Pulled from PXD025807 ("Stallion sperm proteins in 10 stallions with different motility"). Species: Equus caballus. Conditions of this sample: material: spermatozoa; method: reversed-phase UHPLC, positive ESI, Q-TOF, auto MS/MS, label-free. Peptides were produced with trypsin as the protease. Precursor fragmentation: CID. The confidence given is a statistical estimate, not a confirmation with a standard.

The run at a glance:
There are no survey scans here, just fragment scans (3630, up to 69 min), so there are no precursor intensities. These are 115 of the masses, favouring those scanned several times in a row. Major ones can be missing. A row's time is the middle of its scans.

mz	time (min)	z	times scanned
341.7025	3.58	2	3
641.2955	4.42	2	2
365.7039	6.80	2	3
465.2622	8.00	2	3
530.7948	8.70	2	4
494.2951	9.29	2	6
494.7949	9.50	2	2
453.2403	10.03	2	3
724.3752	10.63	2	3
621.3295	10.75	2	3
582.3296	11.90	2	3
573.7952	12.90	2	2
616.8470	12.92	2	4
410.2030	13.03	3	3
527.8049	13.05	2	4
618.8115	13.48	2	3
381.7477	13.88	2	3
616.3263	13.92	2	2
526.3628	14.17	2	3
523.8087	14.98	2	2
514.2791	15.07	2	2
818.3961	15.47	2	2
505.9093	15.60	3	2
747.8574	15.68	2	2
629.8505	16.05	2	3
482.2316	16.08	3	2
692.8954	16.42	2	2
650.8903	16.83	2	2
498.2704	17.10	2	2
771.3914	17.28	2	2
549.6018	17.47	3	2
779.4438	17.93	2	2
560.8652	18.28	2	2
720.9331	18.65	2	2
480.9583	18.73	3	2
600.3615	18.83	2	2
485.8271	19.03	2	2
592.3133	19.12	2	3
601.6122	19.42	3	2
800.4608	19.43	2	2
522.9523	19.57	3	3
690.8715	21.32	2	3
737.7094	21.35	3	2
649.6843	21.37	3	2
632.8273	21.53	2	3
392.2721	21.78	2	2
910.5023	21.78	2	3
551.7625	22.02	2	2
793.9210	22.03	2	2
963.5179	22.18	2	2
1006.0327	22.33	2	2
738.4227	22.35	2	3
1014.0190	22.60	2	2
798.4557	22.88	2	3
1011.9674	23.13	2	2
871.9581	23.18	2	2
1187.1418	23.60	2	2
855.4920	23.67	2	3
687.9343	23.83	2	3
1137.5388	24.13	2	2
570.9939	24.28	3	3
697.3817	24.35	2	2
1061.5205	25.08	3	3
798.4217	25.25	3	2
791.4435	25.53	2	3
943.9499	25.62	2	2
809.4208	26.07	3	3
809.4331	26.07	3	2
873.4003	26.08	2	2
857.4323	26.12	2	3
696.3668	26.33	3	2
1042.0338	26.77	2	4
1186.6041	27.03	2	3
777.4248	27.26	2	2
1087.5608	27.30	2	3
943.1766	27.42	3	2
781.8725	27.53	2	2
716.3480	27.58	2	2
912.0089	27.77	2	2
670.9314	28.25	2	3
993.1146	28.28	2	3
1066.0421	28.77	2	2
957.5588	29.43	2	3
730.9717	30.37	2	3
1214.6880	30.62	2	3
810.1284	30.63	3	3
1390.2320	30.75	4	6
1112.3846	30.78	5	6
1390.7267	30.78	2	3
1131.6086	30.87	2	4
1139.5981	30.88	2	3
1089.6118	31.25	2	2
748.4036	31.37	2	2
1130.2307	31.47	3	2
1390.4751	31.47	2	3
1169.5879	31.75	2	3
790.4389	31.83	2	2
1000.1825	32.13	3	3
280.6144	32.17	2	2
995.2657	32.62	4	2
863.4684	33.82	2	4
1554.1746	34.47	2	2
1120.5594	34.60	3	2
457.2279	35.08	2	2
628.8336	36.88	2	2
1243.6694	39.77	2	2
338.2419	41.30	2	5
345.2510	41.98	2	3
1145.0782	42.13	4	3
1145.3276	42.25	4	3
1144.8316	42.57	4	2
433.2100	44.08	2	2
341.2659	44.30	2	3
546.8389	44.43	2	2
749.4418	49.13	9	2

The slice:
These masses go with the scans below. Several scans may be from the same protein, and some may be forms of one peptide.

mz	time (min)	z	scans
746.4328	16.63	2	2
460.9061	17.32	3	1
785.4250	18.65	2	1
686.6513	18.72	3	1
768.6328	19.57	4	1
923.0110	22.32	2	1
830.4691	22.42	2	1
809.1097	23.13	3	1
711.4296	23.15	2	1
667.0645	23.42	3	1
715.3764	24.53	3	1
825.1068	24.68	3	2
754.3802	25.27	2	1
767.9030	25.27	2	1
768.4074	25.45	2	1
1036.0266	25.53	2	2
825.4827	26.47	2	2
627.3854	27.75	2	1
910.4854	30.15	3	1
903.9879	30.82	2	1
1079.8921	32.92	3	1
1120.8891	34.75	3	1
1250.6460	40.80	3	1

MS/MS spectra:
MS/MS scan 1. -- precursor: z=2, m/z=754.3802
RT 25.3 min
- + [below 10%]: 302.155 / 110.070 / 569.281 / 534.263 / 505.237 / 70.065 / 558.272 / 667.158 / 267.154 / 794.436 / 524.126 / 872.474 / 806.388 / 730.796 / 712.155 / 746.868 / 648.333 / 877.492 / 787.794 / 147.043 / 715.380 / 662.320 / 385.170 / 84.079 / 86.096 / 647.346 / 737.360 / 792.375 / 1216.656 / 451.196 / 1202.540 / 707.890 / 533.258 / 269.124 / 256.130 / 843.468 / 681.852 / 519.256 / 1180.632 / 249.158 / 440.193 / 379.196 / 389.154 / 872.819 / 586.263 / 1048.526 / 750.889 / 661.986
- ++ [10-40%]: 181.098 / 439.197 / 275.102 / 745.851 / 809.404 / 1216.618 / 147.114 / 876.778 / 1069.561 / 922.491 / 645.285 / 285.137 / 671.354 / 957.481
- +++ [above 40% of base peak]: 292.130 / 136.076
Top candidate: YQFFIYLQEEK
Posterior probability: 99%
What each peak is:
  292.13 b2
  136.08 immonium Y
  439.20 b3
  275.10 b2-NH3
  809.40 y6
  1216.62 y9
  147.11 y1
  1069.56 y8
  922.49 y7
  957.48 b7-H2O
  558.27 a4
  86.10 immonium L/I
  792.38 y6-NH3
  533.26 y4
  586.26 b4

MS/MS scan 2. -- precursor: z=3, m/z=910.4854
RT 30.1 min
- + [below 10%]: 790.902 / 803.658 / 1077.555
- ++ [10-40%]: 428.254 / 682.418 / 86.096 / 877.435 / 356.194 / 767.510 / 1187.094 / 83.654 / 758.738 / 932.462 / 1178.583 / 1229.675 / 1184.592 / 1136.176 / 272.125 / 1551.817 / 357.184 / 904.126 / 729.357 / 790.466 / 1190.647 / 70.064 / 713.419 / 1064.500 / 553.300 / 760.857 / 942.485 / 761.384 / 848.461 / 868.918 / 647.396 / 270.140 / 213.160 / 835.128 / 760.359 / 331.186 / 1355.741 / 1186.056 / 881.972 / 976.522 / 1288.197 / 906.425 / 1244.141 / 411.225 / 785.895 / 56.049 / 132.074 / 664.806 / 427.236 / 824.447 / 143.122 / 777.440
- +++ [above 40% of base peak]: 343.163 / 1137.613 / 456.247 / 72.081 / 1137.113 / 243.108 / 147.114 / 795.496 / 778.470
Top candidate: unknown

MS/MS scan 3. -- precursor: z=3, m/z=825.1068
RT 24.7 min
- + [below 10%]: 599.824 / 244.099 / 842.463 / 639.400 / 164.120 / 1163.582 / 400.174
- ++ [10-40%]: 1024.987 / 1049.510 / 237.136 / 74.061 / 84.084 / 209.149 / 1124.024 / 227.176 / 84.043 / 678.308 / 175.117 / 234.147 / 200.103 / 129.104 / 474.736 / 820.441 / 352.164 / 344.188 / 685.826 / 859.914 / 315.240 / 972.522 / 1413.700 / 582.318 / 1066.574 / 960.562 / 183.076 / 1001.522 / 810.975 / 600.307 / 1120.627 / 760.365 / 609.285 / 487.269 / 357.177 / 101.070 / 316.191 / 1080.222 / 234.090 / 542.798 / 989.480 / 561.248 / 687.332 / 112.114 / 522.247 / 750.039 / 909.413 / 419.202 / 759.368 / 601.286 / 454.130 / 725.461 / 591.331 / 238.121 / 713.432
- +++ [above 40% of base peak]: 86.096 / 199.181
Top candidate: [Acetyl]-STIKEQLIENLIEEDKVSQSK
Posterior probability: 90%
What each peak is:
  86.10 immonium L/I
  1049.51 y9
  74.06 y1++
  234.15 y2
  129.10 y1-H2O
  344.19 b3
  1066.57 b9-H2O
  1001.52 y17++
  357.18 internal-IEN
  101.07 immonium Q
  316.19 a3
  542.80 b9++
  599.82 b10++
  842.46 b7

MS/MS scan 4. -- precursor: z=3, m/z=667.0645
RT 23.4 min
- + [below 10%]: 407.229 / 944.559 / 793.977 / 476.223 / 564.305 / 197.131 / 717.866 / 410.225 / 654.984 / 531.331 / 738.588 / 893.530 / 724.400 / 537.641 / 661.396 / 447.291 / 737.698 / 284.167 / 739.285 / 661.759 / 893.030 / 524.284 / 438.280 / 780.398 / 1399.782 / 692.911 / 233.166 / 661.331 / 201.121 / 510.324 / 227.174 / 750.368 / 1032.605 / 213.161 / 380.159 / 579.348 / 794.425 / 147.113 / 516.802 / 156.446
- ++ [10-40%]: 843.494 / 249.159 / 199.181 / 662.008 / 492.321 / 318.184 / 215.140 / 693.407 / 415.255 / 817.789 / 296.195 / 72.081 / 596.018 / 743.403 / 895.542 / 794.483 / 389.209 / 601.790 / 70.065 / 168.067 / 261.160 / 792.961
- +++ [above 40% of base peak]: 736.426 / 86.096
Top candidate: LTVTISPALAHTGPGPVLVR
Posterior probability: 90%
What each peak is:
  736.43 y15++
  86.10 immonium L/I
  843.49 y17++
  215.14 b2
  415.26 b4
  296.20 b3-H2O
  72.08 immonium V
  895.54 y9
  794.48 y8
  70.07 immonium P
  792.96 y16++
  197.13 b2-H2O
  893.53 y18++ isotope
  661.40 p-NH3+++
  893.03 y18++
  692.91 y14++
  510.32 b5-H2O
  1032.61 y10
  213.16 internal-VL
  516.80 y10++

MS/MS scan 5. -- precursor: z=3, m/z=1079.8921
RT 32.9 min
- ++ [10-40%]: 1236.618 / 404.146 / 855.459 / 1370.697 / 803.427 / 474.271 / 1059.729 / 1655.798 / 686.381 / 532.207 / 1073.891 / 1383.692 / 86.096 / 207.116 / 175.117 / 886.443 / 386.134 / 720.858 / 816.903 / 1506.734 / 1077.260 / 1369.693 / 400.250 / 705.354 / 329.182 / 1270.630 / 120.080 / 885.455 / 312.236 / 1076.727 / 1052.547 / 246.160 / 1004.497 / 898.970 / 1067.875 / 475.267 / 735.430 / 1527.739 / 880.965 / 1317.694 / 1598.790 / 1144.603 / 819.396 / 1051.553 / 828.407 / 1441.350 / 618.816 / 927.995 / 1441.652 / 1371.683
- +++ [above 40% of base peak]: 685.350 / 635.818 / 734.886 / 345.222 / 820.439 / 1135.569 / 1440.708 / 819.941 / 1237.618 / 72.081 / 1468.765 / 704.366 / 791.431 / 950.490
Top candidate: [Carbamyl]-METQPRPFQLVVLGASGFTGQFVTEEVAR
Posterior probability: 60%
What each peak is:
  345.22 y3
  820.44 b14++
  1135.57 y10
  1440.71 y13
  1237.62 y11 isotope
  72.08 immonium V
  704.37 y6
  950.49 y8
  1236.62 y11
  1370.70 b11
  803.43 y7
  474.27 y4
  1655.80 y16
  1073.89 p-H2O+++
  1383.69 y12
  86.10 immonium L/I
  175.12 y1
  720.86 y13++
  329.18 internal-LGAS
  120.08 immonium F
  246.16 y2
  1527.74 y14
  1598.79 y15
  819.40 y16-H2O++
  828.41 y16++
  618.82 y11++
  928.00 b17++

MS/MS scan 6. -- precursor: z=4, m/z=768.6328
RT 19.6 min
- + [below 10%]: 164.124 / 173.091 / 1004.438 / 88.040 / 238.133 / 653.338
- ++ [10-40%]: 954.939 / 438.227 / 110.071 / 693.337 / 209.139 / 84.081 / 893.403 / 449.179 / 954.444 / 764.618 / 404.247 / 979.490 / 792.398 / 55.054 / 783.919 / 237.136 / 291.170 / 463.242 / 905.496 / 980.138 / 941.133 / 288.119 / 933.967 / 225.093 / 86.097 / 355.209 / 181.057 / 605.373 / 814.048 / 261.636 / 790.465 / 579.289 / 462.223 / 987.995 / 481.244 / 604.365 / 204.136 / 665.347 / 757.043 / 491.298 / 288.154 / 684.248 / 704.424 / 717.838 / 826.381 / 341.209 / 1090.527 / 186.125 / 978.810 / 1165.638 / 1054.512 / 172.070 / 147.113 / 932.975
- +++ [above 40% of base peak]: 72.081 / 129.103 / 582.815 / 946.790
Top candidate: HVGDLGNVTADENGKADVDMKDSVISLSGK
Posterior probability: 99%
What each peak is:
  72.08 immonium V
  129.10 y1-H2O
  582.82 y11++
  954.94 b19++ isotope
  438.23 b9-H2O++
  110.07 immonium H
  693.34 b7
  209.14 a2
  84.08 immonium K-NH3
  954.44 b19++
  404.25 y4
  792.40 b8
  237.14 b2
  291.17 y3
  905.50 y9
  288.12 internal-TAD
  86.10 immonium L/I
  261.64 b5++
  790.47 y8
  579.29 b6
  988.00 y19-H2O++
  604.37 y6
  204.14 y2
  288.15 internal-SLS
  186.13 y2-H2O
  978.81 y29+++
  1054.51 y20++
  172.07 internal-GN
  147.11 y1
  173.09 internal-TA
  88.04 immonium D

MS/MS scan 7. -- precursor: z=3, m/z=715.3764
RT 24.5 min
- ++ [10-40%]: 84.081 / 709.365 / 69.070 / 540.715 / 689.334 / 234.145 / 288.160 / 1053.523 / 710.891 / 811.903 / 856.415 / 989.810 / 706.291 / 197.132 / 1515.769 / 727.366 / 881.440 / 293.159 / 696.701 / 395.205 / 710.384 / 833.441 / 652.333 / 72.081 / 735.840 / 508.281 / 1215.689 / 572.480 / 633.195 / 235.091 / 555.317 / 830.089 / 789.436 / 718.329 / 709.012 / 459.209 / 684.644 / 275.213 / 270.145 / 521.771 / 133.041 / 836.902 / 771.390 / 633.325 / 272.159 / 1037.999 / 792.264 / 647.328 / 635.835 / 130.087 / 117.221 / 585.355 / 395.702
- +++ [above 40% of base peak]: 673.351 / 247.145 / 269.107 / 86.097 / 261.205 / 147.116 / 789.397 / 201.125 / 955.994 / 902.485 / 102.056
Top candidate: NLRDIDEVSSLLHTSVMSK
Posterior probability: 99%
What each peak is:
  86.10 immonium L/I
  147.12 y1
  789.40 y7
  955.99 b17++
  902.49 y8
  102.06 immonium E
  84.08 immonium K-NH3
  709.37 y13++
  234.15 y2
  856.42 b7
  727.37 b6
  395.21 y7++
  652.33 y6
  72.08 immonium V
  508.28 y9++
  521.77 b9++
  771.39 y7-H2O
  635.84 y12-H2O++
  130.09 y1-NH3

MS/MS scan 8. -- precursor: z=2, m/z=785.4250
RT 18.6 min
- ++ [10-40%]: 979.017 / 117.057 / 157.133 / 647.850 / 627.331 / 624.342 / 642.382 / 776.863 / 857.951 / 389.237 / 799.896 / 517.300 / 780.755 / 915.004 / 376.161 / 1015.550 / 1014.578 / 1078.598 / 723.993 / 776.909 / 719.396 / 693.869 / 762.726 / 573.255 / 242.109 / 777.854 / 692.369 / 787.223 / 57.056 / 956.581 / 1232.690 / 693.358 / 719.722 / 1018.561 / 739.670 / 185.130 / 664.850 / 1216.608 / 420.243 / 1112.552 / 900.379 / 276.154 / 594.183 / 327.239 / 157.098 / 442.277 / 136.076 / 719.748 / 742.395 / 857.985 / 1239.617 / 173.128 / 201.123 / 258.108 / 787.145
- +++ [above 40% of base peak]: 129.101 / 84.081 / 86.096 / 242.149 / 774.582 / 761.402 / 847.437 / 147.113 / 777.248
Top candidate: AIGISNFNHVQIEK
Posterior probability: 90%
What each peak is:
  129.10 y1-H2O
  84.08 immonium K-NH3
  86.10 immonium L/I
  242.15 b3
  147.11 y1
  157.13 a2
  647.85 b12++
  389.24 y3
  517.30 y4
  376.16 internal-NFN
  776.91 p-NH3++
  693.36 y12++
  185.13 b2
  664.85 y11++
  276.15 y2

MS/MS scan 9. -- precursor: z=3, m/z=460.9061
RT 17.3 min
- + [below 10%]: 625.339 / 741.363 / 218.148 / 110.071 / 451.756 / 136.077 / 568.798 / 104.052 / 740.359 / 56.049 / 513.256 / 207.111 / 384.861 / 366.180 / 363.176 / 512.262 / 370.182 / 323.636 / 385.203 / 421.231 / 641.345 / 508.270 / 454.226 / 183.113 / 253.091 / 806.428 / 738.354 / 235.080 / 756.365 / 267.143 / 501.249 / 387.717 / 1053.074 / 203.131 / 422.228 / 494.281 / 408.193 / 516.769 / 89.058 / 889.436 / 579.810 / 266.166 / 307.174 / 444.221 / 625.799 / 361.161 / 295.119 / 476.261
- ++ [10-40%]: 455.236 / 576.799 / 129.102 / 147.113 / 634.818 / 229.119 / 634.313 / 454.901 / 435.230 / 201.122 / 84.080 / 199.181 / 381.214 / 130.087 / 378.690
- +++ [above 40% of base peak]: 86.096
Top candidate: LDHKFDLMYAK
Posterior probability: 99%
What each peak is:
  86.10 immonium L/I
  455.24 p-NH3+++
  576.80 y9++
  129.10 y1-H2O
  147.11 y1
  634.82 y10++ isotope
  229.12 b2
  634.31 y10++
  454.90 p-H2O+++
  435.23 b7++
  201.12 a2
  84.08 immonium K-NH3
  381.21 y3
  130.09 y1-NH3
  378.69 b6++
  625.34 y5
  218.15 y2
  110.07 immonium H
  136.08 immonium Y
  104.05 immonium M
  740.36 y6
  366.18 b3
  512.26 y4
  641.35 b5
  508.27 y8++
  738.35 b6-H2O
  756.37 b6
  494.28 b4
  444.22 y7++
  625.80 y10-NH3++
  476.26 b4-H2O

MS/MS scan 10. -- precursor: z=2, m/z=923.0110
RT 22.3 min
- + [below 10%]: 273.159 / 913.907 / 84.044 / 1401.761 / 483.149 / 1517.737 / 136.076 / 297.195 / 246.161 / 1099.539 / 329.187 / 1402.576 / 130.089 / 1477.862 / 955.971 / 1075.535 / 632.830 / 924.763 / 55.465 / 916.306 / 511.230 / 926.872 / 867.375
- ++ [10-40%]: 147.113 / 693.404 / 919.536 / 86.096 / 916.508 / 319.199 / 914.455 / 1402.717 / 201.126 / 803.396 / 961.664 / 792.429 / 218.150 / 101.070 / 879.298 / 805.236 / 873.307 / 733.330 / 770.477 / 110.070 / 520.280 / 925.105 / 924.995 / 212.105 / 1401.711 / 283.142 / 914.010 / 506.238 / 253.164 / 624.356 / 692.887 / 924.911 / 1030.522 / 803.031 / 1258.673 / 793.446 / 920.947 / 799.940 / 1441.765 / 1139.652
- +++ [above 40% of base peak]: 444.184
Top candidate: VFVDIRDTEPLIQTAK
Posterior probability: 90%
What each peak is:
  147.11 y1
  86.10 immonium L/I
  319.20 y3
  201.13 y2-NH3
  218.15 y2
  101.07 immonium Q
  770.48 y7
  914.01 p-H2O++
  692.89 y12++
  799.94 y14++
  84.04 immonium E-H2O
  1075.54 b9

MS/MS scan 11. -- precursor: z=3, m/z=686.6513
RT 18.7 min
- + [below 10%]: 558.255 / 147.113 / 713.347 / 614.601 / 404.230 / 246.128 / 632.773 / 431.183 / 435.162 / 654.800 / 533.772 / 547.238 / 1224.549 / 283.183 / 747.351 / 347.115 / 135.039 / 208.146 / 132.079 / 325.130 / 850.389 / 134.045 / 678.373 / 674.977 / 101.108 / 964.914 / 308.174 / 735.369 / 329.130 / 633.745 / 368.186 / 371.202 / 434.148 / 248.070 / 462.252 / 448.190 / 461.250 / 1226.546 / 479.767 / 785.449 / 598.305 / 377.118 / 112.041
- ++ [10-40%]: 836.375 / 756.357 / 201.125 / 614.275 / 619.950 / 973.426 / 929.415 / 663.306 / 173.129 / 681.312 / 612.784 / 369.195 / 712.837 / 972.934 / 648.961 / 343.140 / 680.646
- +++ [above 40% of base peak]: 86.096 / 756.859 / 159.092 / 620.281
Top candidate: ISWC[Carbamidomethyl]SVTPNYDHHGAWK
Posterior probability: 99%
What each peak is:
  86.10 immonium L/I
  756.86 y13++ isotope
  159.09 immonium W
  836.38 y14++
  756.36 y13++
  201.13 b2
  929.42 y15++
  663.31 y11++
  173.13 a2
  612.78 y10++
  369.20 b3-H2O
  712.84 y12++
  972.93 y16++
  680.65 p-H2O+++
  147.11 y1
  404.23 y3
  654.80 y11-NH3++
  547.24 b4
  1224.55 y10
  747.35 y13-H2O++
  347.12 internal-WC[Carbamidomethyl]
  850.39 y7
  101.11 immonium K
  735.37 y6
  368.19 y6++
  434.15 internal-SWC[Carbamidomethyl]
  248.07 internal-C[Carbamidomethyl]S
  448.19 internal-C[Carbamidomethyl]SVT
  461.25 y4
  598.31 y5

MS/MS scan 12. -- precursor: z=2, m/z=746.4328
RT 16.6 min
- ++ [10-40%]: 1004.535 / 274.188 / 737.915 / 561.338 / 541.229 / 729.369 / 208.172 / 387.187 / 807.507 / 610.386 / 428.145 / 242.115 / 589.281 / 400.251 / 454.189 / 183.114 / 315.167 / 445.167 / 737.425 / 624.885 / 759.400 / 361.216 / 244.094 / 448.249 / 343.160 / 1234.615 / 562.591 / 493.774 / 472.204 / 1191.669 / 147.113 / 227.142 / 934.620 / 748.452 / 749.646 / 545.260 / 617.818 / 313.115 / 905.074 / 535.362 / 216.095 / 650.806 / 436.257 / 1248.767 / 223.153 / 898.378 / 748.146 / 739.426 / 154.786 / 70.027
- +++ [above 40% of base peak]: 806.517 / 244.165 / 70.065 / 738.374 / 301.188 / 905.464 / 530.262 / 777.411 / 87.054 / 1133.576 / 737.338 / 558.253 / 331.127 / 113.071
Top candidate: NESNLKPVPIVGPK
Posterior probability: 99%
What each peak is:
  806.52 y8
  244.17 y2
  70.07 immonium P
  301.19 y3
  87.05 a1
  558.25 b5
  331.13 b3
  737.92 p-NH3++
  541.23 b5-NH3
  610.39 y6
  428.15 b4-NH3
  400.25 y4
  315.17 internal-SNL
  445.17 b4
  737.43 p-H2O++
  624.89 y12++
  244.09 b2
  1191.67 b11
  147.11 y1
  227.14 y2-NH3
  934.62 y9
  313.12 b3-H2O
  216.10 a2
  1248.77 y12
Likely also present: ASTTEVQSELSSVR, 2+, precursor 747.38. Ions: y2 274.19, y4 448.25, y5 561.34, b6 589.28, y7 777.41, y8 905.46, y9 1004.54, y10 1133.58

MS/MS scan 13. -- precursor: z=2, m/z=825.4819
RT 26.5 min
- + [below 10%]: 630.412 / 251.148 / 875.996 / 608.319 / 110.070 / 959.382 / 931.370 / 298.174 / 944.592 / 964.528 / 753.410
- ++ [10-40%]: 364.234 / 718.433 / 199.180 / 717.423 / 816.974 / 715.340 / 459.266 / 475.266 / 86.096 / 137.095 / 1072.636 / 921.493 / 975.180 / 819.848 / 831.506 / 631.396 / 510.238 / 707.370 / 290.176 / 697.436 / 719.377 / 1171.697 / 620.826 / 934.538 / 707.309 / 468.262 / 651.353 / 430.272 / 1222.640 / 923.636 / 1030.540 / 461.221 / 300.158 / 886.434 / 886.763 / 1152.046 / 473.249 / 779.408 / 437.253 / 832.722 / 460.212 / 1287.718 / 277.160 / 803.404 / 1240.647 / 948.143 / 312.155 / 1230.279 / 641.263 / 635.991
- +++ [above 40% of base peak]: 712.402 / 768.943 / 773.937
Top candidate: ILHDVELLSSLALAR
Posterior probability: 99%
What each peak is:
  712.40 y13++
  768.94 y14++
  364.23 b3
  199.18 a2
  717.42 y7
  816.97 p-NH3++
  86.10 immonium L/I
  1072.64 y10
  707.37 b6
  1171.70 y11
  430.27 y4
  110.07 immonium H

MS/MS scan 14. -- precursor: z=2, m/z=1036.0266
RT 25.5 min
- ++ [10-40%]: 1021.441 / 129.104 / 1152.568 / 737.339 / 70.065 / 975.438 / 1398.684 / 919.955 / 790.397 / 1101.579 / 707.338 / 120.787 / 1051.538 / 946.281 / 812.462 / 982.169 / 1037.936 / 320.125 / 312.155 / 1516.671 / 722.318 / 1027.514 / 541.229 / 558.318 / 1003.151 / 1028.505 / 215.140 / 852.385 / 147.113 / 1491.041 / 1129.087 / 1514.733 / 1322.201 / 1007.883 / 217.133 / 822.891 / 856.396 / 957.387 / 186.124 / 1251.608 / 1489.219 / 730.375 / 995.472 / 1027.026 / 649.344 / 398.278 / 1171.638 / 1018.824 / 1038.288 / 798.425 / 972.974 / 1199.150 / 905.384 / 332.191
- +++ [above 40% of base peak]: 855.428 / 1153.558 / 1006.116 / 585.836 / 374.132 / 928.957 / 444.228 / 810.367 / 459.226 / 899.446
Top candidate: ITFPVDFVTADKFEENAK
Posterior probability: 99%
What each peak is:
  855.43 y15++
  928.96 y16++
  459.23 internal-FPVD
  1152.57 y10
  737.34 y6
  70.07 immonium P
  1398.68 y12
  919.96 y16-H2O++
  312.16 internal-PVD
  1027.51 p-NH3++
  558.32 b5
  215.14 b2
  147.11 y1
  1251.61 y11
  1027.03 p-H2O++
  332.19 y3

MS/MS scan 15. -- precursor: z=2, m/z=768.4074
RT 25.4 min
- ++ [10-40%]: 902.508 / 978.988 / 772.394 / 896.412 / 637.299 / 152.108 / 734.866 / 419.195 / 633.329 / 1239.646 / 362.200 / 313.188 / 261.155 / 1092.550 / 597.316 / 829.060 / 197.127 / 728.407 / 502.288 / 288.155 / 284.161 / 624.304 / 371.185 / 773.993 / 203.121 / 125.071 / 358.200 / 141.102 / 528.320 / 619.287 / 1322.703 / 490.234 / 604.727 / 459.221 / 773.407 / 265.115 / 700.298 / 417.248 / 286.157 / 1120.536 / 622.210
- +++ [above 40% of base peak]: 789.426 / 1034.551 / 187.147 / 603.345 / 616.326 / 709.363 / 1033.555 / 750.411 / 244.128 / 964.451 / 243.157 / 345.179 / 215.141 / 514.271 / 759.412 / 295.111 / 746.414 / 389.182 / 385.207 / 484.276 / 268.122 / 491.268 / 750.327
Top candidate: LTSTVMLWLQTNK selected as M+1
Posterior probability: 90%
What each peak is:
  789.43 y6
  1034.55 y8 isotope
  187.15 a2
  603.35 y5
  1033.56 y8
  244.13 y2-NH3
  345.18 y3-NH3
  215.14 b2
  759.41 p-NH3++
  746.41 b7
  385.21 b4-H2O
  484.28 b5-H2O
  902.51 y7
  772.39 y6-NH3
  419.20 internal-STVM
  633.33 b6
  362.20 y3
  261.16 y2
  197.13 b2-H2O
  728.41 b7-H2O
  502.29 b5
  288.16 internal-STV
  284.16 b3-H2O

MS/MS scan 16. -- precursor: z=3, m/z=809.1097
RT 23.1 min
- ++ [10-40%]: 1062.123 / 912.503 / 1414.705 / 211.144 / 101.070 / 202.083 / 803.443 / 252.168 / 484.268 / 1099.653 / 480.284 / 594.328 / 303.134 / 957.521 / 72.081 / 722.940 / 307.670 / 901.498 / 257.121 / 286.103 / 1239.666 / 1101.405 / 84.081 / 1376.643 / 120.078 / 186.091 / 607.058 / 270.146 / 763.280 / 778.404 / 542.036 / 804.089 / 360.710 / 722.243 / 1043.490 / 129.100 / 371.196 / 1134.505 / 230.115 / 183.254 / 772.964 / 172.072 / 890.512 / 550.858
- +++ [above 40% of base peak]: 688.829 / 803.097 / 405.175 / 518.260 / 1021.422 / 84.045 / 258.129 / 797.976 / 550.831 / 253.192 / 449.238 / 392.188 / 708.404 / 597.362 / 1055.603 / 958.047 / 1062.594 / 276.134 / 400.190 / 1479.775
Top candidate: SNTPILVDGKDVMPEVNKVLEK
Posterior probability: 60%
What each peak is:
  803.10 p-H2O+++
  84.05 immonium E-H2O
  708.40 b7-NH3
  1055.60 y9
  400.19 b4
  202.08 b2
  803.44 p-NH3+++
  303.13 b3
  72.08 immonium V
  286.10 b3-NH3
  1239.67 b12
  84.08 immonium K-NH3

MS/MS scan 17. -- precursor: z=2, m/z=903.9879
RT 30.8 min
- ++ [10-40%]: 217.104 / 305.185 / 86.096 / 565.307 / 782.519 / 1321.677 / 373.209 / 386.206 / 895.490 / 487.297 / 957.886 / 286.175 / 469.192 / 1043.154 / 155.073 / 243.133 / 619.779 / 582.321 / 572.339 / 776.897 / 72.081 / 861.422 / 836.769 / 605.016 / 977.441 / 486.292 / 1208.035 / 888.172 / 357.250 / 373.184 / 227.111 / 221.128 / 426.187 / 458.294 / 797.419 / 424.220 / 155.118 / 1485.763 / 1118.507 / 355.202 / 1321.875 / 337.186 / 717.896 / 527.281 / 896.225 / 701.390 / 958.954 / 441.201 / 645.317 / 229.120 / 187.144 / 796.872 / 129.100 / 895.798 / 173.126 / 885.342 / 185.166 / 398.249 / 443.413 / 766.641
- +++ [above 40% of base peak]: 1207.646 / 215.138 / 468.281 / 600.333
Top candidate: TLASLNPESCLFIIASK
Posterior probability: 85%
What each peak is:
  1207.65 y11
  215.14 b2
  468.28 b5-H2O
  600.33 b6
  305.19 y3
  86.10 immonium L/I
  1321.68 y12
  373.21 b4
  386.21 internal-ASLN
  895.49 p-NH3++
  286.18 b3
  582.32 b6-H2O
  572.34 a6
  486.29 b5
  1485.76 b14-NH3
  355.20 b4-H2O
  717.90 y13++
  187.14 a2

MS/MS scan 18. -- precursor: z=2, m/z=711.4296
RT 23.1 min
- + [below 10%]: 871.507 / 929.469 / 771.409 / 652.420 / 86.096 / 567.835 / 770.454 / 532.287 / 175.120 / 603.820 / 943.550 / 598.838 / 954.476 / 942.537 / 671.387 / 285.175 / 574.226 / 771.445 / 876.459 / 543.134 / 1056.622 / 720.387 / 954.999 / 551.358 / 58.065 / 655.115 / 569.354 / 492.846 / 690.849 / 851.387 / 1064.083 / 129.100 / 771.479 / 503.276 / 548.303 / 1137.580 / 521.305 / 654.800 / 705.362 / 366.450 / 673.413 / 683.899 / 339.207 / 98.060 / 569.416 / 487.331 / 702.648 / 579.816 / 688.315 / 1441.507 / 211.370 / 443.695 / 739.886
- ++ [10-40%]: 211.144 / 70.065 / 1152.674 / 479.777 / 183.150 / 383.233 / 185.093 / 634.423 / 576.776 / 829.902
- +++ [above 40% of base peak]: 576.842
Top candidate: VGIPIATPALTVNR
Posterior probability: 90%
What each peak is:
  576.84 y11++
  70.07 immonium P
  1152.67 y11
  383.23 internal-PIAT
  871.51 y8
  86.10 immonium L/I
  567.84 y11-H2O++
  770.45 y7
  175.12 y1
  942.54 y9
  551.36 b6
  129.10 a2

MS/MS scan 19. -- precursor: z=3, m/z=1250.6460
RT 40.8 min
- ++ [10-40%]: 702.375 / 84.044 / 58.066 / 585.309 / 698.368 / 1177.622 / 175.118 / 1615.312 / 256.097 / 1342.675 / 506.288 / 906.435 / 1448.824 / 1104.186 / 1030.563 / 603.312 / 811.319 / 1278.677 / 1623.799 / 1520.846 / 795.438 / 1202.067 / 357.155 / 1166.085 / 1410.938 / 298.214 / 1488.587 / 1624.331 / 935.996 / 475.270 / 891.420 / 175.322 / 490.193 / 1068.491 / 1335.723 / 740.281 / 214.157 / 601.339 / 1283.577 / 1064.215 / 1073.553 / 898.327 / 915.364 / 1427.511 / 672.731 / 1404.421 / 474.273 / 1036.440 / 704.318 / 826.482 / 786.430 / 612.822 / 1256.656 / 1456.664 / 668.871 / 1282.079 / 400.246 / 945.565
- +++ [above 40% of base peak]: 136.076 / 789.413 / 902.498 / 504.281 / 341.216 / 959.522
Top candidate: QIVYPPPGEGALLLASYTWSDAAATFAGLSVEDALR
Posterior probability: 90%
What each peak is:
  136.08 immonium Y
  789.41 y7
  902.50 y8
  504.28 b4
  341.22 b3
  959.52 y9
  702.38 y6
  84.04 immonium E-H2O
  585.31 y5-H2O
  1177.62 y11
  175.12 y1
  1615.31 y32-NH3++
  1448.82 b14
  1030.56 y10
  603.31 y5
  1278.68 y12
  1623.80 y32++
  795.44 b7
  298.21 internal-ALL
  490.19 internal-TWSD
  1335.72 b13
  214.16 a2
  601.34 b5
  474.27 y4

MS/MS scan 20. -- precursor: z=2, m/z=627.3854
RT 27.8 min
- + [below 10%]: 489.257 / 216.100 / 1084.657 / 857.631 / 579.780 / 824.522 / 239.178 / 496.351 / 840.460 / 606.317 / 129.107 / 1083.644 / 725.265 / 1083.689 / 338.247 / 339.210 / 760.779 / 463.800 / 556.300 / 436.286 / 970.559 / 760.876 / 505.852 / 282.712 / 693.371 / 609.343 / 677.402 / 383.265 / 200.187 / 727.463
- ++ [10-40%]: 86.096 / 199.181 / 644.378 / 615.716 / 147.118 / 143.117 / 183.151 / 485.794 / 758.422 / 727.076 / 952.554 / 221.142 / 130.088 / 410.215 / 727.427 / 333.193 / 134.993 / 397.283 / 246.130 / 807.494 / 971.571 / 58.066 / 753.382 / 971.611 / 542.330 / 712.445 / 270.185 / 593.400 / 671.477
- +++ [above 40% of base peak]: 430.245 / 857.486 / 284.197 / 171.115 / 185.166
Top candidate: GLLIVNTLPWK
Posterior probability: 99%
What each peak is:
  430.25 y3
  857.49 y7
  284.20 b3
  171.12 b2
  86.10 immonium L/I
  644.38 y5
  143.12 a2
  485.79 y8++
  758.42 y6
  952.55 y8-H2O
  130.09 y1-NH3
  333.19 y2
  397.28 b4
  807.49 b8-NH3
  542.33 y9++
  216.10 internal-NT
  1084.66 y9 isotope
  824.52 b8
  496.35 b5
  840.46 y7-NH3
  1083.64 y9
  970.56 y8

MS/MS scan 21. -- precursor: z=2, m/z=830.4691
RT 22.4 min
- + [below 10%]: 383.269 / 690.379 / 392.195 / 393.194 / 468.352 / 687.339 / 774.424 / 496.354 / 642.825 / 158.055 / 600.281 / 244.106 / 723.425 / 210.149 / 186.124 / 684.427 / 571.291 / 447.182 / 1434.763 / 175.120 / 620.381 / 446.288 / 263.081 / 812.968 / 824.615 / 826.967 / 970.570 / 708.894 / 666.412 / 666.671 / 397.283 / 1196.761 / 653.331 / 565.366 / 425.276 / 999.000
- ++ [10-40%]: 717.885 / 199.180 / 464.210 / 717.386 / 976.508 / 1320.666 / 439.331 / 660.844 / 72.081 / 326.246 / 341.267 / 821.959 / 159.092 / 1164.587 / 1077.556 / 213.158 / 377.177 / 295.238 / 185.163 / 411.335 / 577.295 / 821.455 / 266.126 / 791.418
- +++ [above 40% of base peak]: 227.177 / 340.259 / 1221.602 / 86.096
Top candidate: ILLVGSTGQTLLSSDR
Posterior probability: 99%
What each peak is:
  227.18 b2
  340.26 b3
  1221.60 y12
  86.10 immonium L/I
  717.89 y14++ isotope
  199.18 a2
  464.21 y4
  717.39 y14++
  976.51 y9
  1320.67 y13
  439.33 b4
  660.84 y13++
  72.08 immonium V
  326.25 internal-LLV
  821.96 p-NH3++
  1164.59 y11
  1077.56 y10
  213.16 internal-LV
  377.18 y3
  185.16 internal-LV-CO
  411.34 a4
  577.30 y5
  821.46 p-H2O++
  791.42 y7
  383.27 internal-LLVG
  690.38 y6
  496.35 b5
  684.43 b7
  447.18 y4-NH3
  175.12 y1
  970.57 b10
  666.41 b7-H2O
  565.37 b6-H2O

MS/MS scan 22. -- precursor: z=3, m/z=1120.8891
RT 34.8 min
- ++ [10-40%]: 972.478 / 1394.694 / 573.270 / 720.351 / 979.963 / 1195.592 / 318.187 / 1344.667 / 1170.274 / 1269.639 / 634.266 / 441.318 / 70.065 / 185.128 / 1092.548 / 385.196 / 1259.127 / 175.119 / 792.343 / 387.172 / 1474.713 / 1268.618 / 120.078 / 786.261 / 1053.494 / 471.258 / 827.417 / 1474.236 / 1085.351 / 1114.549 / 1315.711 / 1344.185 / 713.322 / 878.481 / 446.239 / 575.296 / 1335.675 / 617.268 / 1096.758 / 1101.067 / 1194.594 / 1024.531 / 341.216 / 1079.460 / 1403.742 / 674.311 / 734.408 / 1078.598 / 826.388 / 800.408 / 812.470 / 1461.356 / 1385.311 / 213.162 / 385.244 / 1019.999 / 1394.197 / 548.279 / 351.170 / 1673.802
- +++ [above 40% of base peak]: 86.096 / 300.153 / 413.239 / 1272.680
Top candidate: LADLC[Carbamidomethyl]TGLQ[Deamidated]GFLIFHSFGGGTGSGFASLLMER
Posterior probability: 80%
Close rivals: LADLC[Carbamidomethyl]TGLQGFLIFHSFGGGTGSGFASLLMER selected as M+1 [10%]
Deamidation and a 13C precursor both add about 1 Da.
What each peak is for the leading candidate:
  86.10 immonium L/I
  300.15 b3
  413.24 b4
  1394.69 y27++
  573.27 b5
  720.35 y15++
  185.13 b2
  1092.55 y21++
  1259.13 y24++
  175.12 y1
  1474.71 y28++
  1268.62 y12
  120.08 immonium F
  1344.19 y26++
  713.32 b7-H2O
  575.30 y11-H2O++
  1335.68 y26-NH3++
  1194.59 y23++
  1403.74 b13
  674.31 b6
  385.24 a4
  548.28 y4
  1673.80 y17

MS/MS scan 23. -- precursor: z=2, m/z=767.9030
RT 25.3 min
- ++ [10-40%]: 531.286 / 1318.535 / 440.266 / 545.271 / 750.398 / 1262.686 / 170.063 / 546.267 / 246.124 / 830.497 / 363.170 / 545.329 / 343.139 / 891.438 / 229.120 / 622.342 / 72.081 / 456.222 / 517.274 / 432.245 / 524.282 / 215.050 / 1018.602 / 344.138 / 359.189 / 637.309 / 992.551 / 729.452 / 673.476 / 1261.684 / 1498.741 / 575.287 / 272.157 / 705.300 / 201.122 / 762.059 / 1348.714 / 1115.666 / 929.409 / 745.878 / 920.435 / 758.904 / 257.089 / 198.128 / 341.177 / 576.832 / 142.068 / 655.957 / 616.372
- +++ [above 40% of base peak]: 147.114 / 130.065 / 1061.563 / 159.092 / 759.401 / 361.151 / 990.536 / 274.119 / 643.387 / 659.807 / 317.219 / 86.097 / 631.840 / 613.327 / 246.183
Top candidate: WSSLAC[Carbamidomethyl]TIALDAVK
Posterior probability: 99%
What each peak is:
  147.11 y1
  1061.56 y10
  159.09 immonium W
  361.15 b3
  990.54 y9
  274.12 b2
  317.22 y3
  86.10 immonium L/I
  246.18 y2
  531.29 y10++
  545.27 b5
  246.12 a2
  830.50 y8
  545.33 y5
  343.14 b3-H2O
  229.12 internal-LD
  622.34 y12-H2O++
  72.08 immonium V
  456.22 b4-H2O
  517.27 a5
  432.25 y4
  729.45 y7
  1261.68 y12
  705.30 b6
  201.12 internal-SL
  1348.71 y13
  758.90 p-H2O++
  616.37 y6

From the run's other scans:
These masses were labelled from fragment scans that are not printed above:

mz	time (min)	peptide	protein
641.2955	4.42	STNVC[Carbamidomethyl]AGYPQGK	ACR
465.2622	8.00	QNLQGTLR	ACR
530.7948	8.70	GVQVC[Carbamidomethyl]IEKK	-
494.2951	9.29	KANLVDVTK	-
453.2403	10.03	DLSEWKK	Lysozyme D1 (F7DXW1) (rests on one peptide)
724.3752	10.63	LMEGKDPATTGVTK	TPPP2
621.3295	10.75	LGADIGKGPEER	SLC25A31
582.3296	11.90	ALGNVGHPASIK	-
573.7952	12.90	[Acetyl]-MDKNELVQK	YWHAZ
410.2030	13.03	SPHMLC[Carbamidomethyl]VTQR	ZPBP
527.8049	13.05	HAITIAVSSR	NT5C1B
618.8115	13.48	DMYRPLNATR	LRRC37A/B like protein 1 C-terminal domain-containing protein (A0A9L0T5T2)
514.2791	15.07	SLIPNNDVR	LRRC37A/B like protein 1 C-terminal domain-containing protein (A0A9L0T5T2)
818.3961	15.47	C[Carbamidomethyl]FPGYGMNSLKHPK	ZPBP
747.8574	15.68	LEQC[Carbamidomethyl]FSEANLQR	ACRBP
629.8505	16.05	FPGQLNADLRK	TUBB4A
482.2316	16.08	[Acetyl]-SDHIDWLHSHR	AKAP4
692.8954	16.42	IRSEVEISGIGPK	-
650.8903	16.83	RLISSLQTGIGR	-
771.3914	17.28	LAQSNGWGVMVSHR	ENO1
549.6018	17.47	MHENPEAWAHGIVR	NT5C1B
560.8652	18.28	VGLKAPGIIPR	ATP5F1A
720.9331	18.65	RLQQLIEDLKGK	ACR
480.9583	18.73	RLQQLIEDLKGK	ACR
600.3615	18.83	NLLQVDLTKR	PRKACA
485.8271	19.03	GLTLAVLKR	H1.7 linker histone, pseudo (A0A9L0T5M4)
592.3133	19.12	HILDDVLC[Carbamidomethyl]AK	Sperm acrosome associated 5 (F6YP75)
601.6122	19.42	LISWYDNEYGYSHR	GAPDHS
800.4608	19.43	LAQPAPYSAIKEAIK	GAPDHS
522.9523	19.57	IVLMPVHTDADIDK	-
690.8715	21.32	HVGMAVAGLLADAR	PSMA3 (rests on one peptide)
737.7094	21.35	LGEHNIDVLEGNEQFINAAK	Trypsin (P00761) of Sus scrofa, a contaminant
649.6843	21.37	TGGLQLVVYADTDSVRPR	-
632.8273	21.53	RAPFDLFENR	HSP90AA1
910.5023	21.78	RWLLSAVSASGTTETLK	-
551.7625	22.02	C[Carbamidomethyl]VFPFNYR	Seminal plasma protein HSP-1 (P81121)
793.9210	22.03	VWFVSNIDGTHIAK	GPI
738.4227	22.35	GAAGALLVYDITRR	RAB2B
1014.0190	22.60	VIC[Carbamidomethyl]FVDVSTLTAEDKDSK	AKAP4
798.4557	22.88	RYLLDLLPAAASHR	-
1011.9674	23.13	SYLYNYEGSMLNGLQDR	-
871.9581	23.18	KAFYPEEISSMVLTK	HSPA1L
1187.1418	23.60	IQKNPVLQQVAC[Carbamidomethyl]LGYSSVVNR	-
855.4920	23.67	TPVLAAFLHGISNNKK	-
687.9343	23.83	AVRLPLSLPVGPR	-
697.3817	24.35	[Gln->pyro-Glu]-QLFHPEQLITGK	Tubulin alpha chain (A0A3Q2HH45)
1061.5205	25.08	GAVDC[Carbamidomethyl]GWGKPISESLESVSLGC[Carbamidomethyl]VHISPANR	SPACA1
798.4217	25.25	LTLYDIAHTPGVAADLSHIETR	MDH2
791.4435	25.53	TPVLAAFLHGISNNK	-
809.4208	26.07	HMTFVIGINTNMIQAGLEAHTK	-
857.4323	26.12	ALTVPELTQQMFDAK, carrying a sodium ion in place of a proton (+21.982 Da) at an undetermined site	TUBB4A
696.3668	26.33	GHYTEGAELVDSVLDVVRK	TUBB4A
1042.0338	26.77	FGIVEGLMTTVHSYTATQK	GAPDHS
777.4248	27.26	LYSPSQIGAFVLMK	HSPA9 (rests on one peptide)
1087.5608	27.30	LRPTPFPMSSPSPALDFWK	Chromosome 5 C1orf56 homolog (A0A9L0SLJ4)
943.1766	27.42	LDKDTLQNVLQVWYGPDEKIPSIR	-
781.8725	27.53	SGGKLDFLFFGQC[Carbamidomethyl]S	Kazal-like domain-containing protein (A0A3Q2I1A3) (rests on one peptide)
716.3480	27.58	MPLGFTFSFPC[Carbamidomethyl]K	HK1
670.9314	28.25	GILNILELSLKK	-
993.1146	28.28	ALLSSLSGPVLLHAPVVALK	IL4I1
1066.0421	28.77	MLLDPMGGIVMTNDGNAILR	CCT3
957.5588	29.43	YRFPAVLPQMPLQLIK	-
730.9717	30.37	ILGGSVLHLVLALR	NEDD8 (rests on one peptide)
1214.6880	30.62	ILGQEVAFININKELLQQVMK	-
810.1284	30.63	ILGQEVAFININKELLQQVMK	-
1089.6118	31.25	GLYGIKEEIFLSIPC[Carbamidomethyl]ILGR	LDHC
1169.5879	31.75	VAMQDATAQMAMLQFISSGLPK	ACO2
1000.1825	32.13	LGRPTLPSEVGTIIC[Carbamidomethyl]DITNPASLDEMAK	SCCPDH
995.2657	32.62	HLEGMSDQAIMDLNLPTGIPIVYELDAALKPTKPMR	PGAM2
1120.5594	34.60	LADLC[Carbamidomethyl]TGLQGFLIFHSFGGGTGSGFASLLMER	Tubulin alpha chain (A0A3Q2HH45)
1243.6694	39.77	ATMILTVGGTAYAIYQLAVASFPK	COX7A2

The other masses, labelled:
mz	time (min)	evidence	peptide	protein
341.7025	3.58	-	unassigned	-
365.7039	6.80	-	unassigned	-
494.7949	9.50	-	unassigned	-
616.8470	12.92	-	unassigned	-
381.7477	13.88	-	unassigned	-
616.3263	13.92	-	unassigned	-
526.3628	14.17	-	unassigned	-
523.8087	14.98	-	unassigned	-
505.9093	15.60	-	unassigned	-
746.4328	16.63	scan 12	NESNLKPVPIVGPK	SCCPDH
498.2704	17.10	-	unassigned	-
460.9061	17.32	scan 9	LDHKFDLMYAK	Tubulin alpha chain (A0A3Q2HH45)
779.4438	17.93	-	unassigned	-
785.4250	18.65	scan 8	AIGISNFNHVQIEK	AKR1B1
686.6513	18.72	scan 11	ISWC[Carbamidomethyl]SVTPNYDHHGAWK	Seminal plasma protein HSP-1 (P81121)
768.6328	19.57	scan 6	HVGDLGNVTADENGKADVDMKDSVISLSGK	SOD1
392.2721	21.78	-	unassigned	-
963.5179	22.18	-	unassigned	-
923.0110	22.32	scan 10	VFVDIRDTEPLIQTAK	CCT5
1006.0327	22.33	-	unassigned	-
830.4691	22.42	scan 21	ILLVGSTGQTLLSSDR	PKM
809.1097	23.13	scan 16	SNTPILVDGKDVMPEVNKVLEK (uncertain)	GPI, if the peptide is right
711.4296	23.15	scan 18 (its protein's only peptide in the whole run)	VGIPIATPALTVNR	ACAA2 (rests on one peptide)
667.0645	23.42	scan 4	LTVTISPALAHTGPGPVLVR	LIPE
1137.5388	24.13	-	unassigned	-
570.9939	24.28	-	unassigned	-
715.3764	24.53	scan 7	NLRDIDEVSSLLHTSVMSK	CCT8
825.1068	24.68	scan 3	[Acetyl]-STIKEQLIENLIEEDKVSQSK	LDHC
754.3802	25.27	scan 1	YQFFIYLQEEK	PEBP4
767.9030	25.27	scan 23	WSSLAC[Carbamidomethyl]TIALDAVK	CCT3
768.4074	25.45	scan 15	LTSTVMLWLQTNK selected as M+1	CAPZB
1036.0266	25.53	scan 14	ITFPVDFVTADKFEENAK	PGK2
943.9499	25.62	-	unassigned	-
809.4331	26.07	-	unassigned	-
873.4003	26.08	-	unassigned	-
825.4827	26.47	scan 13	ILHDVELLSSLALAR	MAN2C1
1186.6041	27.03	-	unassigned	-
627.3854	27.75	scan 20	GLLIVNTLPWK	MAN2C1
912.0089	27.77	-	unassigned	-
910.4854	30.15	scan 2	unassigned	-
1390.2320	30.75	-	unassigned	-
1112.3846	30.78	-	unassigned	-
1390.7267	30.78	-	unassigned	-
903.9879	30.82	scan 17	TLASLNPESCLFIIASK	GPI
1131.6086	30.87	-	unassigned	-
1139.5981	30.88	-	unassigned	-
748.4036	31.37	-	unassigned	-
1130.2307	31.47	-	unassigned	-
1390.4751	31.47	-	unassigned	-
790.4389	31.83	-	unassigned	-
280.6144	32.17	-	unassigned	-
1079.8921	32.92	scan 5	[Carbamyl]-METQPRPFQLVVLGASGFTGQFVTEEVAR (uncertain)	SCCPDH, if the peptide is right
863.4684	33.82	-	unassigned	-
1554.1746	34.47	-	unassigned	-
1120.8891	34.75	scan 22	LADLC[Carbamidomethyl]TGLQ[Deamidated]GFLIFHSFGGGTGSGFASLLMER (uncertain)	Tubulin alpha chain (A0A3Q2HH45)
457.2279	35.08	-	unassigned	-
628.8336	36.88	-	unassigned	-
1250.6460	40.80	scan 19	QIVYPPPGEGALLLASYTWSDAAATFAGLSVEDALR	IL4I1
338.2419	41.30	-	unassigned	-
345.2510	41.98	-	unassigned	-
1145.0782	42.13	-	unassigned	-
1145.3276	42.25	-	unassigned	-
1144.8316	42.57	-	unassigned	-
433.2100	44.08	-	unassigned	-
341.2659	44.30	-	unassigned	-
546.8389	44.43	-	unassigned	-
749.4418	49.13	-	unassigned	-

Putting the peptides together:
- Scans 9 and 22: 2 peptides of Tubulin alpha chain (LOC100072403, A0A3Q2HH45). These scans cover residues 210-241 and 476-486 of its 535 residues.
- Scans 13 and 20: 2 peptides of alpha-mannosidase (MAN2C1, F6YTG8). These scans cover residues 541-555 and 625-635 of its 1007 residues.